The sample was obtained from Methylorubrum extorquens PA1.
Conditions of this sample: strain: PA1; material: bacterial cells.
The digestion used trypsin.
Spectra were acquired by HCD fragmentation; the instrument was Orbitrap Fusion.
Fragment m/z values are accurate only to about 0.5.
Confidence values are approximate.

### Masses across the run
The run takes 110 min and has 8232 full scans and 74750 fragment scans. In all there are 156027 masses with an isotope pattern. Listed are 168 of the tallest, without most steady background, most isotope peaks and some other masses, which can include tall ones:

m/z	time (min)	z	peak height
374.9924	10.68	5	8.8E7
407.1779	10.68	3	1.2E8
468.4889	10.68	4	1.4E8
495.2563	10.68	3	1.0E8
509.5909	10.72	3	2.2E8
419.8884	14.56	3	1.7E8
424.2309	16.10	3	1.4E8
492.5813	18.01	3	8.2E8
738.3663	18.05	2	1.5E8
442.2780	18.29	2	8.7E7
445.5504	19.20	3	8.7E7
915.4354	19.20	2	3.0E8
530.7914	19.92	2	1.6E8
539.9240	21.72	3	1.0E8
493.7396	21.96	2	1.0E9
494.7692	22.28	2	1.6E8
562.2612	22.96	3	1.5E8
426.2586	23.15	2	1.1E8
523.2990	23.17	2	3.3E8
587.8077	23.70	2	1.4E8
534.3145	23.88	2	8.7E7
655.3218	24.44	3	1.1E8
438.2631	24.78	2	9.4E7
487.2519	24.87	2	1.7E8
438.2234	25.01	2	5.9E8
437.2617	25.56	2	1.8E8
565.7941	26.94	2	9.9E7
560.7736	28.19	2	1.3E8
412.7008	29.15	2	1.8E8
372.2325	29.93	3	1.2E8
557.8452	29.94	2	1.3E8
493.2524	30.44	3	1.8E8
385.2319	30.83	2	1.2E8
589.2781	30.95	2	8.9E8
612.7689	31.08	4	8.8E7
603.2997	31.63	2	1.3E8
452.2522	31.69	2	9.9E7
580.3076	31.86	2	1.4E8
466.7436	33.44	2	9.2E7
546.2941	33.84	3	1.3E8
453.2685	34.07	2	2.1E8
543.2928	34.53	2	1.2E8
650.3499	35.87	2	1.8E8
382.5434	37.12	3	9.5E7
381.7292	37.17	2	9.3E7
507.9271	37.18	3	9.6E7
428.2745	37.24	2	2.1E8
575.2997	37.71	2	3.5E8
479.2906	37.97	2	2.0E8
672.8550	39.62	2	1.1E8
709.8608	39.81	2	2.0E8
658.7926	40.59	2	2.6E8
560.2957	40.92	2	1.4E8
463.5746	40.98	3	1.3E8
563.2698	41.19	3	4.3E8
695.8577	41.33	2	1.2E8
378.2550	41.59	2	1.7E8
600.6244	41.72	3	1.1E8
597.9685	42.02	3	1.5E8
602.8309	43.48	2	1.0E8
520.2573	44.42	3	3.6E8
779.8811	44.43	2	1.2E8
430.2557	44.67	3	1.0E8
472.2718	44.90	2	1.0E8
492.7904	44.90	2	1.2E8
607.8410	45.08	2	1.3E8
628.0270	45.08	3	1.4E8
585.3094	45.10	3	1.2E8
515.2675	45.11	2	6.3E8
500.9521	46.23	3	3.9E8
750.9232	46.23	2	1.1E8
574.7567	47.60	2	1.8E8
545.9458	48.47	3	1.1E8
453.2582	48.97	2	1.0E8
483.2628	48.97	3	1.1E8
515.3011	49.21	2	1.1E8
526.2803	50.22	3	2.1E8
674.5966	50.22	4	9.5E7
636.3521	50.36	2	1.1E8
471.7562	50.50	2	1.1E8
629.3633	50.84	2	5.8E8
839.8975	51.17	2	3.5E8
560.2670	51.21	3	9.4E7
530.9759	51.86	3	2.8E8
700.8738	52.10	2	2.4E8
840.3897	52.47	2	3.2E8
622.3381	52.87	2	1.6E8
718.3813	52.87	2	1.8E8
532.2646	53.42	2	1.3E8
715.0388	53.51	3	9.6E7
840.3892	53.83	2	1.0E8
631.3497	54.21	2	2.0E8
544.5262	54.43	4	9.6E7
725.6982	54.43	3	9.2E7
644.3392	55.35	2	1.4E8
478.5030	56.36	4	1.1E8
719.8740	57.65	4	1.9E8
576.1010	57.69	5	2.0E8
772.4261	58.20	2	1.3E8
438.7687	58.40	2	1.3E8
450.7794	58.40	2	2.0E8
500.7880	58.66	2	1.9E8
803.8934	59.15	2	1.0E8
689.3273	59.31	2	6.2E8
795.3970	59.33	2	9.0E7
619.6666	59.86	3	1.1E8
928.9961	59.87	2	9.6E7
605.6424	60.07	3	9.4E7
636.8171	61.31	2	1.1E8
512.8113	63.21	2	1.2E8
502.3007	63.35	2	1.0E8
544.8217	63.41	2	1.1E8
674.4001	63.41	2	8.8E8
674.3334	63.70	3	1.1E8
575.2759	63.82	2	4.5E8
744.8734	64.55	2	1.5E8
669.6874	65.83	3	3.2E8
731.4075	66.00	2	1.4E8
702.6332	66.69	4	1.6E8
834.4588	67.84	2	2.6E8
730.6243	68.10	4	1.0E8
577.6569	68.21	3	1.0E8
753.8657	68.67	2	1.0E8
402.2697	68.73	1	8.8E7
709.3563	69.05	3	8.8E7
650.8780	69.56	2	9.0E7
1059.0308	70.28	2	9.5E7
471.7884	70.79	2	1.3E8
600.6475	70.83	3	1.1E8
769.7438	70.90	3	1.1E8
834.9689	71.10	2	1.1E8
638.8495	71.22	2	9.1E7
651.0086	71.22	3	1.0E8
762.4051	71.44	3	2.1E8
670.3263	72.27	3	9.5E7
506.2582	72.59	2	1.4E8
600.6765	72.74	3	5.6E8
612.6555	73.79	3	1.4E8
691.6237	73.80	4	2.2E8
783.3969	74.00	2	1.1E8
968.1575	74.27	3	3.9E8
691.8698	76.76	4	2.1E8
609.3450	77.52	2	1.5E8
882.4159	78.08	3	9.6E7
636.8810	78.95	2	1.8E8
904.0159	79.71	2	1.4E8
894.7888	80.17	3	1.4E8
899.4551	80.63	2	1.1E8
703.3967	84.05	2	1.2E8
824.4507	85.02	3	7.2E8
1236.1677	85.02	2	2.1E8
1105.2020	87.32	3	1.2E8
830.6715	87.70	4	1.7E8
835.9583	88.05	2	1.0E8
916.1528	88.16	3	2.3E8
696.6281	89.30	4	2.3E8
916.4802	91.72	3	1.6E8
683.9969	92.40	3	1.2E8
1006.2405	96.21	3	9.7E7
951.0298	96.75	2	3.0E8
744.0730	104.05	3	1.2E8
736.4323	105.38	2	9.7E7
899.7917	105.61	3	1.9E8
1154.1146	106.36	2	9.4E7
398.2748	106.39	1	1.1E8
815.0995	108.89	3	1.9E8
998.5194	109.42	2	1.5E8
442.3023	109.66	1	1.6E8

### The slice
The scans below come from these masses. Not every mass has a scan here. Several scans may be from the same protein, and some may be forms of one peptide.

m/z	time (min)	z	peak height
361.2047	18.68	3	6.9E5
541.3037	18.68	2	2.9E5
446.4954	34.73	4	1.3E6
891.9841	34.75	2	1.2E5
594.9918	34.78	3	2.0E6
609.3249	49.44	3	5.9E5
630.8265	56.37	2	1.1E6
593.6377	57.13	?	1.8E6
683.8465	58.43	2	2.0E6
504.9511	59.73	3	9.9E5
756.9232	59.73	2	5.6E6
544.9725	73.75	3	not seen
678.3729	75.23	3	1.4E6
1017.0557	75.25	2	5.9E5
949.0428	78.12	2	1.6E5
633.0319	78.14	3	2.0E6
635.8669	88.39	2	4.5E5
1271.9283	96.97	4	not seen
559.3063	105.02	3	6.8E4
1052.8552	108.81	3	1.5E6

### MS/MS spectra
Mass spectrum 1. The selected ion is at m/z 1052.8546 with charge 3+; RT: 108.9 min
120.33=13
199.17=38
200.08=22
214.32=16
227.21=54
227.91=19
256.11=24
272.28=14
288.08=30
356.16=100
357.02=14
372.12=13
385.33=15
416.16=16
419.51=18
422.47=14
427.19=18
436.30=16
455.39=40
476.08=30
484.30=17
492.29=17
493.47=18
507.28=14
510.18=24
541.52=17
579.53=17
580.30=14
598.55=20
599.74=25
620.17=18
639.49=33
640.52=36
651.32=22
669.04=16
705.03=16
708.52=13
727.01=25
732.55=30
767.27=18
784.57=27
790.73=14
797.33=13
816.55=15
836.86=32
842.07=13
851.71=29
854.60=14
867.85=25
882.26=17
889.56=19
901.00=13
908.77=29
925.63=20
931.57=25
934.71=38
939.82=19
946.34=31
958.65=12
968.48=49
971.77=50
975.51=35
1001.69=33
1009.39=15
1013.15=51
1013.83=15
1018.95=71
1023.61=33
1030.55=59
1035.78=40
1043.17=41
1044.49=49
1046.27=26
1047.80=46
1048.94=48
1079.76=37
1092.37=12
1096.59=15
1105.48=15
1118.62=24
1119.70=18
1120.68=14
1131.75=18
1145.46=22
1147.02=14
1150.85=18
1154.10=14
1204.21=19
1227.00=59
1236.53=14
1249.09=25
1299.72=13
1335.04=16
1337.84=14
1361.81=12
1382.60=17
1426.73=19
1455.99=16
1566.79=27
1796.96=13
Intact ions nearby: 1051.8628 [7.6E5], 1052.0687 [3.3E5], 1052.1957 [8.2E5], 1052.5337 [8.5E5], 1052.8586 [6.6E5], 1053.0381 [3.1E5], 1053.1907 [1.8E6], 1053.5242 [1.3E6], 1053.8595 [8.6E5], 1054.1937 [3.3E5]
First choice: LLEVPVSAFFEEGDGAAAQEQTEVFGFLR - 90%
Source protein: Transcriptional regulator (BK022_06185, A0A1S1P7Y4, Methylorubrum extorquens)
Peak annotations:
a2: 199.17
b2: 227.21
y2: 288.08
b3: 356.16
b3 13C: 357.02
b4: 455.39
y4: 492.29
y5: 639.49
b6: 651.32
b14++: 767.27
y8: 968.48
y9: 1096.59
b22++: 1145.46
b26++ or b12: 1361.81
y14: 1566.79

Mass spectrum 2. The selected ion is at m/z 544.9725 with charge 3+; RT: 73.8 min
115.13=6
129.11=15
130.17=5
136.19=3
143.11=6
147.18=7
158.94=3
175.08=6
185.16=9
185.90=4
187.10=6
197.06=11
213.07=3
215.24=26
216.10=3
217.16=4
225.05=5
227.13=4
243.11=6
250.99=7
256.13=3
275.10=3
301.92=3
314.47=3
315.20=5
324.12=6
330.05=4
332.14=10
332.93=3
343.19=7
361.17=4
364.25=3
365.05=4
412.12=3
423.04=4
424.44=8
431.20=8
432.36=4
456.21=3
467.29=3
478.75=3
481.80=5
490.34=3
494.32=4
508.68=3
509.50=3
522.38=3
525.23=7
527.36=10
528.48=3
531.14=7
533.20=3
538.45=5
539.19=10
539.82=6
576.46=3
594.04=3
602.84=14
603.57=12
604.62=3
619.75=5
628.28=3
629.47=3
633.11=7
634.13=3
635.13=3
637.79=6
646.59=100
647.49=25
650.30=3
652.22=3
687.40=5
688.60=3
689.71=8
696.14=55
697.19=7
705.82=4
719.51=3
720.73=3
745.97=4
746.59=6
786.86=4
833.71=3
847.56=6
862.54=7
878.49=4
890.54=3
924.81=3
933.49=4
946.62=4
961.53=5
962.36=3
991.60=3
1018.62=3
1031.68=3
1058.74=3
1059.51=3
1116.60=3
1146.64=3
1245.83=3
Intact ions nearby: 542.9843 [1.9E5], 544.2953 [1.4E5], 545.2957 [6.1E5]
First choice: EIVSELDRFIVGQK - 99%
Source protein: ATP-dependent protease ATPase subunit HslU (hslU, A9W0F3, Methylorubrum extorquens)
Peak annotations:
y1-H2O: 129.11
y1: 147.18
a2 or b4++: 215.24
b2: 243.11
y2: 275.10
y3: 332.14
y7++: 424.44
y4: 431.20
y5-NH3: 527.36
y5-NH3 13C: 528.48
parent-H2O+++: 539.19
y10++: 602.84
y11++: 646.59
y12++: 696.14
y7: 847.56

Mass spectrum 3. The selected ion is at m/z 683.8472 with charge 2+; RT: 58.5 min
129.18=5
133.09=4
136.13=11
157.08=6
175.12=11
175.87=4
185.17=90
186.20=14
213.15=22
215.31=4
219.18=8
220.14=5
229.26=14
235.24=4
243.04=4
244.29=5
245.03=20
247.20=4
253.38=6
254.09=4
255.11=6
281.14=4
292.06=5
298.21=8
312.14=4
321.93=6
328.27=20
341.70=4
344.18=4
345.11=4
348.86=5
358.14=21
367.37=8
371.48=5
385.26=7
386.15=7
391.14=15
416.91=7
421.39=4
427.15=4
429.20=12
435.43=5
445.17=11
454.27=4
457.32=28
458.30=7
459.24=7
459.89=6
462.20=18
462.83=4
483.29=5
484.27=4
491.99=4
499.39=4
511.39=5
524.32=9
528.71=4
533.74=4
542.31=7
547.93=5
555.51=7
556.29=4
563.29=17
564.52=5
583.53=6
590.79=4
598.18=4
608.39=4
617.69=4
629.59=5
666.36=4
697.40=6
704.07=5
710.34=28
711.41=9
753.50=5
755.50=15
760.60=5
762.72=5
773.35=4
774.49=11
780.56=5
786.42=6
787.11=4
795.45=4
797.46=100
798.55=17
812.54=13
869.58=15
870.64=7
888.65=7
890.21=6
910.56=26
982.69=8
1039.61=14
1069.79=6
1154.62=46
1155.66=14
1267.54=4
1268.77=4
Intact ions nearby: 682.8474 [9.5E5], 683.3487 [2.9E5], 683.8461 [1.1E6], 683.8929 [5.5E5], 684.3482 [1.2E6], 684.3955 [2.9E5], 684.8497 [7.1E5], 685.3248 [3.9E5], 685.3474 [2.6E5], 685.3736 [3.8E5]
First choice: VIDEISFTATDR - 99%
Source protein: ATP-dependent protease ATPase subunit HslU (hslU, A9W0F3, Methylorubrum extorquens)
Peak annotations:
y1: 175.12
a2: 185.17
b2: 213.15
b3: 328.27
y3: 391.14
b4: 457.32
b4 13C: 458.30
y4: 462.20
a5: 542.31
y5: 563.29
y6: 710.34
y6 13C: 711.41
b7-H2O: 786.42
y7: 797.46
y7 13C: 798.55
y8: 910.56
y9: 1039.61
y10: 1154.62
y10 13C: 1155.66

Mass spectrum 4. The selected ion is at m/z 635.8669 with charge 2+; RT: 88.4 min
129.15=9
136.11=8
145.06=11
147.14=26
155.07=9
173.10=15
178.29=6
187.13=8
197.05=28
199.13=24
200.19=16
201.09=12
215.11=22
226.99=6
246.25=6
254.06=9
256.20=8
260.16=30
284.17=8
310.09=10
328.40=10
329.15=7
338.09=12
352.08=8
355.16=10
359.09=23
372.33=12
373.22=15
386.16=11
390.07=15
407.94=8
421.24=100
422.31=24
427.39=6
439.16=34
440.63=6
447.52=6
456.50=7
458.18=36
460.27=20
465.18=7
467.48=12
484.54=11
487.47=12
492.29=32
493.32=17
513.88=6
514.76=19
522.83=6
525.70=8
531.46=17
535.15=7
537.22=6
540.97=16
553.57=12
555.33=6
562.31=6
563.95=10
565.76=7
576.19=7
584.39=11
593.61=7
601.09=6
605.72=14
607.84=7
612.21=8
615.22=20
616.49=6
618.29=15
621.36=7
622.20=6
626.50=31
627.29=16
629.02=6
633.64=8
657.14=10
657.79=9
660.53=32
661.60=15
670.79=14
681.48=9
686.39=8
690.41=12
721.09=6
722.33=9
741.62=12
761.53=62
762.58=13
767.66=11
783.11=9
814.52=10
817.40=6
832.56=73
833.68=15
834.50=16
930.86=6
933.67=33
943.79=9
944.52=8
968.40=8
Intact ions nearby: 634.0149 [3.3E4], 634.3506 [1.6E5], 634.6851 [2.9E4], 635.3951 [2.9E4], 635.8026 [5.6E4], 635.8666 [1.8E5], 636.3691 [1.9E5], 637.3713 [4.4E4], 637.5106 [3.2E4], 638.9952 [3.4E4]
First choice: [Gln->pyro-Glu]-QILTATEASLIK - 99%
Source protein: ATP-dependent protease ATPase subunit HslU (hslU, A9W0F3, Methylorubrum extorquens)
Peak annotations:
y1-H2O: 129.15
y1: 147.14
y2: 260.16
b3: 338.09
y3: 373.22
b4-H2O: 421.24
b4: 439.16
y4: 460.27
y9++: 467.48
b5-H2O: 492.29
y5: 531.46
parent-H2O++: 626.50
y6: 660.53
y6 13C: 661.60
y7: 761.53
y7 13C: 762.58
y8: 832.56
y8 13C: 833.68
y9: 933.67

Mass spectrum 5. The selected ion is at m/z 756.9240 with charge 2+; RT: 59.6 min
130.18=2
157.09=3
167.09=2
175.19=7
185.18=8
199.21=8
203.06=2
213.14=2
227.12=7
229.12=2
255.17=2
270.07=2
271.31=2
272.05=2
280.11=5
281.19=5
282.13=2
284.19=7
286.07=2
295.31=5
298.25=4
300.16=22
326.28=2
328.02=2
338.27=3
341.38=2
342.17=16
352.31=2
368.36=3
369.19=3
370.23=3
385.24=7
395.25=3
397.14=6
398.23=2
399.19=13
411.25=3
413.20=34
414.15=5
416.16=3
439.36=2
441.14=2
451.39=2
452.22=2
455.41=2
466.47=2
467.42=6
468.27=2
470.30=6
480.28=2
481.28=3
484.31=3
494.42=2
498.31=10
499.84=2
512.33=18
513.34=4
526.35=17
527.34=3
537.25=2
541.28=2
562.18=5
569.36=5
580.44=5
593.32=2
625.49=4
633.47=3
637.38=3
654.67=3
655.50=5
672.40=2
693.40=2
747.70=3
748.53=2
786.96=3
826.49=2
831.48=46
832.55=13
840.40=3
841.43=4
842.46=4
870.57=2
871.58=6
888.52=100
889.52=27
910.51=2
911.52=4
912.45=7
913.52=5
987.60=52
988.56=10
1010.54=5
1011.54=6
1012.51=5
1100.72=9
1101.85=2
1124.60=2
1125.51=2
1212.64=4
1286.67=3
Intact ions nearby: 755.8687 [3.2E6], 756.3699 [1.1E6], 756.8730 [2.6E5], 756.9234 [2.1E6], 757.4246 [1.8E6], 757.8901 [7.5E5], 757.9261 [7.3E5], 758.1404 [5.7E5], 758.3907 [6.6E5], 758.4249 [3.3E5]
First choice: ILDALVGPTASQATR - 99%
Source protein: ATP-dependent protease ATPase subunit HslU (hslU, A9W0F3, Methylorubrum extorquens)
Peak annotations:
y1: 175.19
a2: 199.21
b2: 227.12
b3: 342.17
a4: 385.24
b4-H2O: 395.25
b4: 413.20
b4 13C: 414.15
a5: 498.31
b5: 526.35
b5 13C: 527.34
b6: 625.49
y6: 633.47
y8: 831.48
y8 13C: 832.55
y9: 888.52
y9 13C: 889.52
y10: 987.60
y10 13C: 988.56
y11: 1100.72
y11 13C: 1101.85
y13: 1286.67

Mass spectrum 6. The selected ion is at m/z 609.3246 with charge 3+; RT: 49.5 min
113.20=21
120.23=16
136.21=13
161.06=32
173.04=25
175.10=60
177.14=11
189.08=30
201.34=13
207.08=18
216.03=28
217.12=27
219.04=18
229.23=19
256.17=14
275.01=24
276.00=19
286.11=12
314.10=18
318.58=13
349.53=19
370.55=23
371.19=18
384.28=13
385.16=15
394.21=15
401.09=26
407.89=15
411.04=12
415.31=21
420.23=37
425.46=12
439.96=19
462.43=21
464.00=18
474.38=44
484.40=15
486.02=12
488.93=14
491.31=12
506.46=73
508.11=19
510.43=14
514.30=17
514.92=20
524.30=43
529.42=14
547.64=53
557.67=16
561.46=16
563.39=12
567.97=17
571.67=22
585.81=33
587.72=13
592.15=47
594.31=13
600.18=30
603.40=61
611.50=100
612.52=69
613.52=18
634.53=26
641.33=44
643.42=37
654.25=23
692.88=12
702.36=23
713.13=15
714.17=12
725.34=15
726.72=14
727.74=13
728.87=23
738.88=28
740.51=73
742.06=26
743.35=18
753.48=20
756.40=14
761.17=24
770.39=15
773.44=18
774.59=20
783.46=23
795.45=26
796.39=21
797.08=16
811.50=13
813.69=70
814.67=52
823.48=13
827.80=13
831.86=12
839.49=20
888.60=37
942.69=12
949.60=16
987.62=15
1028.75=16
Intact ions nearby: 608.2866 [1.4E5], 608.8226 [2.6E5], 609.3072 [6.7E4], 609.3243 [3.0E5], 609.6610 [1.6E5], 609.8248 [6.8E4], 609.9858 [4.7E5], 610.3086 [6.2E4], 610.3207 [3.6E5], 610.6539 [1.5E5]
First choice: K[Carbamyl]KDPEVVVDAVETRPT - 55% / [Carbamyl]-KKDPEVVVDAVETRPT - 20% / KK[Carbamyl]DPEVVVDAVETRPT - 10%
Too few site-determining ions to place the modification firmly.
Source protein: Transcriptional regulator (BK022_06185, A0A1S1P7Y4, Methylorubrum extorquens)
Peak annotations for the leading candidate:
y1: 120.23
b3: 415.31
b7++: 420.23
y4: 474.38
y5: 603.40
b5: 641.33
y6: 702.36
b6: 740.51
y7: 773.44
b7: 839.49
y8: 888.60
y9: 987.62

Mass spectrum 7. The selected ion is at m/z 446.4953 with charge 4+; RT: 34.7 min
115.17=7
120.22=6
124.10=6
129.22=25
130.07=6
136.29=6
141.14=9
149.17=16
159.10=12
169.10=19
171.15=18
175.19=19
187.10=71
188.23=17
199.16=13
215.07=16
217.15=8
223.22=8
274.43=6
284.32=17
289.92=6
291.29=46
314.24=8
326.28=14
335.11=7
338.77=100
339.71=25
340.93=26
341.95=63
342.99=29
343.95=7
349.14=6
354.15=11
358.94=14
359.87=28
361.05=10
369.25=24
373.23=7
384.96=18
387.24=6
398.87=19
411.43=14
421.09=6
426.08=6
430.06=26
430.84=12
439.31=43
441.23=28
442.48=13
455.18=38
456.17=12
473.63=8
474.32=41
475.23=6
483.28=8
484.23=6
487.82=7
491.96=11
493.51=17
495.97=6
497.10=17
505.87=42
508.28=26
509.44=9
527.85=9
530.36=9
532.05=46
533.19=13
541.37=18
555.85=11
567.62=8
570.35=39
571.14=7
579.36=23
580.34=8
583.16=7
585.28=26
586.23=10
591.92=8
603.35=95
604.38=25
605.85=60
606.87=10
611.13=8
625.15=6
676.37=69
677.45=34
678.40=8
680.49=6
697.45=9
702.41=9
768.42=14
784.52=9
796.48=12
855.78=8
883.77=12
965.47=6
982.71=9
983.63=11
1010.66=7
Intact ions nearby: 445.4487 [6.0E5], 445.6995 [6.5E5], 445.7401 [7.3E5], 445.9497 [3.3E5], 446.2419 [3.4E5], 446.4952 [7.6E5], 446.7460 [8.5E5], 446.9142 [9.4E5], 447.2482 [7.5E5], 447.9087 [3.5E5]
First choice: KKDPEVVVDAVETRPT - 99%
Source protein: Transcriptional regulator (BK022_06185, A0A1S1P7Y4, Methylorubrum extorquens)
Peak annotations:
b2++: 129.22
y3++ or b3++: 187.10
y2-H2O: 199.16
y2: 217.15
b3-H2O: 354.15
y3: 373.23
y7++: 387.24
b7++: 398.87
b8-H2O++: 439.31
y4: 474.32
y4 13C: 475.23
b9++: 505.87
b10++: 541.37
y5: 603.35
y5 13C: 604.38
b6-NH3: 680.49
y6: 702.41
b7: 796.48
b9: 1010.66

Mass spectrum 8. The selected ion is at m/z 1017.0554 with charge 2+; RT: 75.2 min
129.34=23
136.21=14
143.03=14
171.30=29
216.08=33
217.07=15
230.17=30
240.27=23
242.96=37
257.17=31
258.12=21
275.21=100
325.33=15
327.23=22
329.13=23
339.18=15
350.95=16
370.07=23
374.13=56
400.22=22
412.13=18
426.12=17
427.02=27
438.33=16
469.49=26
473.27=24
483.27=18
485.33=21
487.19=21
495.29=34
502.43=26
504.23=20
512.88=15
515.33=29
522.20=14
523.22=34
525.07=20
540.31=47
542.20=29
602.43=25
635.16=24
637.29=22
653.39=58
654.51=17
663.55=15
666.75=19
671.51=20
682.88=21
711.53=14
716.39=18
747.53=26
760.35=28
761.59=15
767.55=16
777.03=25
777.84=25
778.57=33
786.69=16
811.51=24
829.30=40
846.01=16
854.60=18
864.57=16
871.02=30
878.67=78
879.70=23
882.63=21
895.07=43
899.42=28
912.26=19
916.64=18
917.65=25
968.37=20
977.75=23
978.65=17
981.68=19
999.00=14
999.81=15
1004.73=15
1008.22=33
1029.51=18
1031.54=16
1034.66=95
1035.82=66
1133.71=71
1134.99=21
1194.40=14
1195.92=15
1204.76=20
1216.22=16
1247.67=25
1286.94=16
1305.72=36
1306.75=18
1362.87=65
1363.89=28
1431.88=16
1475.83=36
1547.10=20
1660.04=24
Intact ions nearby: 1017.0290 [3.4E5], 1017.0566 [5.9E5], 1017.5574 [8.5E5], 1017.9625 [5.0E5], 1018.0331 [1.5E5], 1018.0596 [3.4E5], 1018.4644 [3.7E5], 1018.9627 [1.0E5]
First choice: GLSQTALGTAVGVTFQQVQK - 99%
Source protein: Transcriptional regulator (BK022_06185, A0A1S1P7Y4, Methylorubrum extorquens)
Peak annotations:
a2: 143.03
b2: 171.30
a3: 230.17
b3-H2O: 240.27
y2-H2O: 257.17
y2: 275.21
y3: 374.13
y4-NH3: 485.33
b5: 487.19
y4: 502.43
b6-H2O: 540.31
b7-H2O or y12++: 653.39
b7: 671.51
b8-NH3: 711.53
b9-H2O: 811.51
b9: 829.30
y7: 878.67
y7 13C: 879.70
b10-H2O: 882.63
y8: 977.75
y8 13C: 978.65
b11-H2O: 981.68
parent-H2O++: 1008.22
y9: 1034.66
y9 13C: 1035.82
y10: 1133.71
y11: 1204.76
y12: 1305.72
y12 13C: 1306.75
y13: 1362.87
y13 13C: 1363.89
y14: 1475.83
y15: 1547.10
b17: 1660.04

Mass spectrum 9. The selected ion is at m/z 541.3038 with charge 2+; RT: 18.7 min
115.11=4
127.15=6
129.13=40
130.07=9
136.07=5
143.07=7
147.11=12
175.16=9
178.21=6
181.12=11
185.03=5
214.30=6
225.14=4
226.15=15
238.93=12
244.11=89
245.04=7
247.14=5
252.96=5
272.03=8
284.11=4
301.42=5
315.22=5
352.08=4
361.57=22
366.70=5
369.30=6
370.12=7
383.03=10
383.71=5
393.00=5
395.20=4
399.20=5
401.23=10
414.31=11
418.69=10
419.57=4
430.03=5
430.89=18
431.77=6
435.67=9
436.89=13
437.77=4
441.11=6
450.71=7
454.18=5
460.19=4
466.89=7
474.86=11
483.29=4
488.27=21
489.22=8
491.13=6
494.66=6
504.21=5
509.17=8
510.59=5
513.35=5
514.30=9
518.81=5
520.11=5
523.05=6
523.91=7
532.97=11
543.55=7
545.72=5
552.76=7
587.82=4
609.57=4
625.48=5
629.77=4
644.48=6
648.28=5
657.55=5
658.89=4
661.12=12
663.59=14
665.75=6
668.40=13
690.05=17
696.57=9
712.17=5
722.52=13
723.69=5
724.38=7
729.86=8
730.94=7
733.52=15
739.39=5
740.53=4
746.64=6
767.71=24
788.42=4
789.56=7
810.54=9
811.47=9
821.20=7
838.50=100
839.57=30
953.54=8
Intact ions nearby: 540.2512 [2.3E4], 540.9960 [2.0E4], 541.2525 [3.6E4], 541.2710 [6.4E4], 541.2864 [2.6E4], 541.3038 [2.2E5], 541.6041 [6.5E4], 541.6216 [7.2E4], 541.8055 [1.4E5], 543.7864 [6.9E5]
First choice: GPLRDEVAPK - 98%
Source protein: ATP-dependent protease ATPase subunit HslU (hslU, A9W0F3, Methylorubrum extorquens)
Peak annotations:
a2: 127.15
y1-H2O: 129.13
y1: 147.11
y2-H2O: 226.15
y2: 244.11
y3: 315.22
y4: 414.31
b6: 668.40
b8: 838.50
b8 13C: 839.57

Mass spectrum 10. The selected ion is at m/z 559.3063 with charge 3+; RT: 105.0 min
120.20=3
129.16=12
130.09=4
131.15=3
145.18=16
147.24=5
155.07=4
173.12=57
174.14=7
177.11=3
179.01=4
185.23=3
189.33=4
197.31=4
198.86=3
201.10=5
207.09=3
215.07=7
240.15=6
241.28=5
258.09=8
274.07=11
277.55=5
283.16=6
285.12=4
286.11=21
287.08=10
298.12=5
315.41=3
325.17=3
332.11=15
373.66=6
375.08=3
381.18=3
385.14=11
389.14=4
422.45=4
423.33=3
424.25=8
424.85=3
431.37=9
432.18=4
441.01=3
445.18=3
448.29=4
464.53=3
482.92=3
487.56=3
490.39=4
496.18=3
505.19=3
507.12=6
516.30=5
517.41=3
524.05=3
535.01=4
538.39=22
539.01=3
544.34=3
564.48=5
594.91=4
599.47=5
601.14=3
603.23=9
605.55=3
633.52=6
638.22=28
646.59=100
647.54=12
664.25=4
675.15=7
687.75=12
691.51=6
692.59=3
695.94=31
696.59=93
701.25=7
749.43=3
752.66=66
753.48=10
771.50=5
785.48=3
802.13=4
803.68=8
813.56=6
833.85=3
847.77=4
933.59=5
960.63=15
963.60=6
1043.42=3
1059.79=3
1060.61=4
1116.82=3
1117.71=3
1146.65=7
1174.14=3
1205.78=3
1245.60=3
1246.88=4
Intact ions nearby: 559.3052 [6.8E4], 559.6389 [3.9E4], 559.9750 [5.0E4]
Relative to scan 2, the neutral mass is about 43.00 Da heavier. The peaks in common include that scan's y3, y7++, y10++, y11++ and y12++. Moved by the same mass: scan 2's b2 to 286.11.
First choice: [Carbamyl]-EIVSELDRFIVGQK - 90%
Source protein: ATP-dependent protease ATPase subunit HslU (hslU, A9W0F3, Methylorubrum extorquens)
Peak annotations:
Imm-F: 120.20
y1-H2O: 129.16
a1: 145.18
b1: 173.12
b2: 286.11
y3: 332.11
b3: 385.14
y7++: 424.25
y4 or y11+++: 431.37
y9++: 538.39
y5: 544.34
b5: 601.14
y10++: 603.23
y11++: 646.59
y6: 691.51
y6 13C: 692.59
y12++: 695.94
y13++: 752.66
b10: 1245.60

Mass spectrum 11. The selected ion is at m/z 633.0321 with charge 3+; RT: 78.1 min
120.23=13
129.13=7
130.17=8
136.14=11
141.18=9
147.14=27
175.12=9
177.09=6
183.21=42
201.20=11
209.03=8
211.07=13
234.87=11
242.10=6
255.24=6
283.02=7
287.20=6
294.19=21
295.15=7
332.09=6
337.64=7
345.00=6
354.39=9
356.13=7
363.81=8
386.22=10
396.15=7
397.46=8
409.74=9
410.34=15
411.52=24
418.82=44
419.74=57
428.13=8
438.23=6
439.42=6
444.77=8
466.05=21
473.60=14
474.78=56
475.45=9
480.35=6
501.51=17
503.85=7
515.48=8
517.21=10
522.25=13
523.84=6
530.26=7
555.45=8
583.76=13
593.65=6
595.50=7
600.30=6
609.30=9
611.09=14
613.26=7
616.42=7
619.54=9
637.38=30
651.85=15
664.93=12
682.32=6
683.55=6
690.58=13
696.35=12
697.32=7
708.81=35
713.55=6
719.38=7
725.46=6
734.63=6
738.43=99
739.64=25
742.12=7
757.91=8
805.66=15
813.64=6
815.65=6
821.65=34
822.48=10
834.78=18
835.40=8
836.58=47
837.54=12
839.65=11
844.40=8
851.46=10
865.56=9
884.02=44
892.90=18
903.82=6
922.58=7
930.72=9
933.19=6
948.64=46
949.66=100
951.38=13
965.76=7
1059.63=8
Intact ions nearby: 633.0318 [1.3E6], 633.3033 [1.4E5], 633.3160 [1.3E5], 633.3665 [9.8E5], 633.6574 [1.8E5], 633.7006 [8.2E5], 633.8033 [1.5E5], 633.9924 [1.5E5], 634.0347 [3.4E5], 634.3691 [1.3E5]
First choice: LPIRVELQPLTVEDFK - 99%
Source protein: ATP-dependent protease ATPase subunit HslU (hslU, A9W0F3, Methylorubrum extorquens)
Peak annotations:
Imm-F: 120.23
y1-H2O: 129.13
y1-NH3: 130.17
y1: 147.14
a2: 183.21
b2: 211.07
y2: 294.19
b7++: 411.52
y8++: 474.78
b4: 480.35
b9++: 523.84
y5: 637.38
b6-H2O: 690.58
y6: 738.43
b7: 821.65
b7 13C: 822.48
y7: 851.46
y15++: 892.90
y8: 948.64
b8: 949.66
y9-NH3: 1059.63

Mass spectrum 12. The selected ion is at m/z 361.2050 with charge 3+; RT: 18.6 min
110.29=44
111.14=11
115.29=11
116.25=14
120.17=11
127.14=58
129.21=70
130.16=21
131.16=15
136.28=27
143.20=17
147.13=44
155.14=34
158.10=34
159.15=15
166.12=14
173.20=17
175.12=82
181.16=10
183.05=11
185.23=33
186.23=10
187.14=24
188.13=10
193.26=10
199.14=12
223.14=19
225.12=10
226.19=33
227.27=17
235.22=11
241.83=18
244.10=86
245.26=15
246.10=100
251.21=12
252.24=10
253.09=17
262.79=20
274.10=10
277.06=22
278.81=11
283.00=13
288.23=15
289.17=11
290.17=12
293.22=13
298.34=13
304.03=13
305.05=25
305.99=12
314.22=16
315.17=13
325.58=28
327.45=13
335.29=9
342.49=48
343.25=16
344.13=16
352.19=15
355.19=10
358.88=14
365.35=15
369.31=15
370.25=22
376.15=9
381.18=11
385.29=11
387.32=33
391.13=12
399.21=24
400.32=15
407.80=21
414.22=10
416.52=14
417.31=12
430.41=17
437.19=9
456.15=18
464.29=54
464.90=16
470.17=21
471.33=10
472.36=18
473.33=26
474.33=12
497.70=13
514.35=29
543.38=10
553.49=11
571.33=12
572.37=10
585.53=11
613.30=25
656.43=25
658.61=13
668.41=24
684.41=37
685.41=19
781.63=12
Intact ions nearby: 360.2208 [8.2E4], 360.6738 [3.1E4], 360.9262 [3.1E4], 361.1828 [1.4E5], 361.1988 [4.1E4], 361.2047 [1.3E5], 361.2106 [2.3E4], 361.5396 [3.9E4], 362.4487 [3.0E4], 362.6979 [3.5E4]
Same neutral mass as scan 9, in a different charge state and at about the same time. Recurring here: scan 9's b6, y1, y2 and y4.
First choice: GPLRDEVAPK - 99%
Source protein: ATP-dependent protease ATPase subunit HslU (hslU, A9W0F3, Methylorubrum extorquens)
Peak annotations:
a2: 127.14
y1-H2O: 129.21
y1: 147.13
b2: 155.14
y3++: 158.10
y2-H2O: 226.19
y2: 244.10
y9+++: 342.49
y7++: 407.80
y4: 414.22
y8++: 464.29
y5: 543.38
b6: 668.41

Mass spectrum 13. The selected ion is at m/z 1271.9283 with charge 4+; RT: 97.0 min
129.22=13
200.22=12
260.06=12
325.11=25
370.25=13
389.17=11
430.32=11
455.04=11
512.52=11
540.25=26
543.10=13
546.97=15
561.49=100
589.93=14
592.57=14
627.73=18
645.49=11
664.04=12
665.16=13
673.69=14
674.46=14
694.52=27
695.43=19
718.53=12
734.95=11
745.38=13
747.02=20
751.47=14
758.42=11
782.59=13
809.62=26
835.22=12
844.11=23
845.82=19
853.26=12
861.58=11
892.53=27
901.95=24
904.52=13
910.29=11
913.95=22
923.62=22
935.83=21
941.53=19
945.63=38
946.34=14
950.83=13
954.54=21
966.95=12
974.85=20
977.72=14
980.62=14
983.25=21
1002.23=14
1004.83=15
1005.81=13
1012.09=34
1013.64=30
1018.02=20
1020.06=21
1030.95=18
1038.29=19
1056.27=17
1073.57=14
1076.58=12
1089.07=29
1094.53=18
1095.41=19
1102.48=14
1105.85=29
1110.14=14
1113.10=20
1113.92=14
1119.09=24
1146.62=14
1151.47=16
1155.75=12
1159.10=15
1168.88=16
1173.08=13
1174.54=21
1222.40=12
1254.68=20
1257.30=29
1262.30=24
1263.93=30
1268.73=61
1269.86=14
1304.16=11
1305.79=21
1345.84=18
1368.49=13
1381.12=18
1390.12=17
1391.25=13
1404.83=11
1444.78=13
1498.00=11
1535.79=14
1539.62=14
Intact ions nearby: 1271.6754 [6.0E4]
First choice: unassigned

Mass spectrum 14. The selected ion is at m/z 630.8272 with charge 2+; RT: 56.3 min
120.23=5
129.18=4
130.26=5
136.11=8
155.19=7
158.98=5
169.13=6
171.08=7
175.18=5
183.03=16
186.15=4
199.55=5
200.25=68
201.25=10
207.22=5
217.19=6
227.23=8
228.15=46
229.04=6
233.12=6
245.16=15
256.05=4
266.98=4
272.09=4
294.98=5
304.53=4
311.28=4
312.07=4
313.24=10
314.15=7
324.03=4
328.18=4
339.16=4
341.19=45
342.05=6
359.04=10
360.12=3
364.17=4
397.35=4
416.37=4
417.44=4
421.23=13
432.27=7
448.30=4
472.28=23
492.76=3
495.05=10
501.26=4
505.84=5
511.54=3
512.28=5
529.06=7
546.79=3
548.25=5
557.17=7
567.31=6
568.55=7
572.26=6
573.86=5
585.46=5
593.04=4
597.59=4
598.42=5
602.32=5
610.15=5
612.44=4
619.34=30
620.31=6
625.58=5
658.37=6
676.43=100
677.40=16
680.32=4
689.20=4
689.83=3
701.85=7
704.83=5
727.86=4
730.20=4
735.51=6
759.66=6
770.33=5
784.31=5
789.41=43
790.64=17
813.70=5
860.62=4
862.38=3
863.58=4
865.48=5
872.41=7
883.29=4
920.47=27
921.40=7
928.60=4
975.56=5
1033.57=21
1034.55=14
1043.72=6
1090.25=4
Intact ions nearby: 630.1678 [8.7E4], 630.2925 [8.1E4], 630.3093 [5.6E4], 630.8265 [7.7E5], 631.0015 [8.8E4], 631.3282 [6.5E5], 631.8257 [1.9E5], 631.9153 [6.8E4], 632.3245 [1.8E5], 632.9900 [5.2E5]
First choice: NILMIGPTGC[Carbamidomethyl]GK - 99%
Source protein: ATP-dependent protease ATPase subunit HslU (hslU, A9W0F3, Methylorubrum extorquens)
Peak annotations:
y1-H2O: 129.18
y2-H2O: 186.15
a2: 200.25
b2: 228.15
a3: 313.24
b3: 341.19
y3: 364.17
y4: 421.23
b4: 472.28
b5-H2O: 567.31
b5: 585.46
y6-NH3: 602.32
y6: 619.34
y6 13C: 620.31
y7-H2O: 658.37
y7: 676.43
y7 13C: 677.40
y8: 789.41
y9: 920.47
y9 13C: 921.40
y10: 1033.57
y10 13C: 1034.55

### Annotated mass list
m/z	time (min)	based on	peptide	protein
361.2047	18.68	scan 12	GPLRDEVAPK	hslU
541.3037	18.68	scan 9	GPLRDEVAPK	hslU
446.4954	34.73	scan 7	KKDPEVVVDAVETRPT	Transcriptional regulator (A0A1S1P7Y4)
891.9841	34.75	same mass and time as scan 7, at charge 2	KKDPEVVVDAVETRPT	Transcriptional regulator (A0A1S1P7Y4)
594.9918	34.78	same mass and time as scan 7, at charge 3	KKDPEVVVDAVETRPT	Transcriptional regulator (A0A1S1P7Y4)
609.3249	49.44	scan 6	K[Carbamyl]KDPEVVVDAVETRPT (site uncertain)	Transcriptional regulator (A0A1S1P7Y4)
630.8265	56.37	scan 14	NILMIGPTGC[Carbamidomethyl]GK	hslU
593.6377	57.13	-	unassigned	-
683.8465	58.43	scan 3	VIDEISFTATDR	hslU
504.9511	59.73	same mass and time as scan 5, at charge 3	ILDALVGPTASQATR	hslU
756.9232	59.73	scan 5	ILDALVGPTASQATR	hslU
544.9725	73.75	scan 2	EIVSELDRFIVGQK	hslU
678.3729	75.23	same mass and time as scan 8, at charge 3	GLSQTALGTAVGVTFQQVQK	Transcriptional regulator (A0A1S1P7Y4)
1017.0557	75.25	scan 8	GLSQTALGTAVGVTFQQVQK	Transcriptional regulator (A0A1S1P7Y4)
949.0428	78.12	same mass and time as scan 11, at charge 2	LPIRVELQPLTVEDFK	hslU
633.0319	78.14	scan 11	LPIRVELQPLTVEDFK	hslU
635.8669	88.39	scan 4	[Gln->pyro-Glu]-QILTATEASLIK	hslU
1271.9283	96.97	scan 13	unassigned	-
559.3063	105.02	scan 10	[Carbamyl]-EIVSELDRFIVGQK	hslU
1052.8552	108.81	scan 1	LLEVPVSAFFEEGDGAAAQEQTEVFGFLR	Transcriptional regulator (A0A1S1P7Y4)

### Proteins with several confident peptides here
- Scans 1, 6, 7 and 8: 3 peptides of Transcriptional regulator (BK022_06185, A0A1S1P7Y4, Methylorubrum extorquens). These scans cover residues 25-44, 63-91 and 127-142 of its 142 residues.
- Scans 2, 3, 4, 5, 9, 10, 11, 12 and 14: 7 peptides of ATP-dependent protease ATPase subunit HslU (hslU, A9W0F3, Methylorubrum extorquens). These scans cover residues 8-21, 42-63, 131-145, 320-347 and 396-407 of its 437 residues.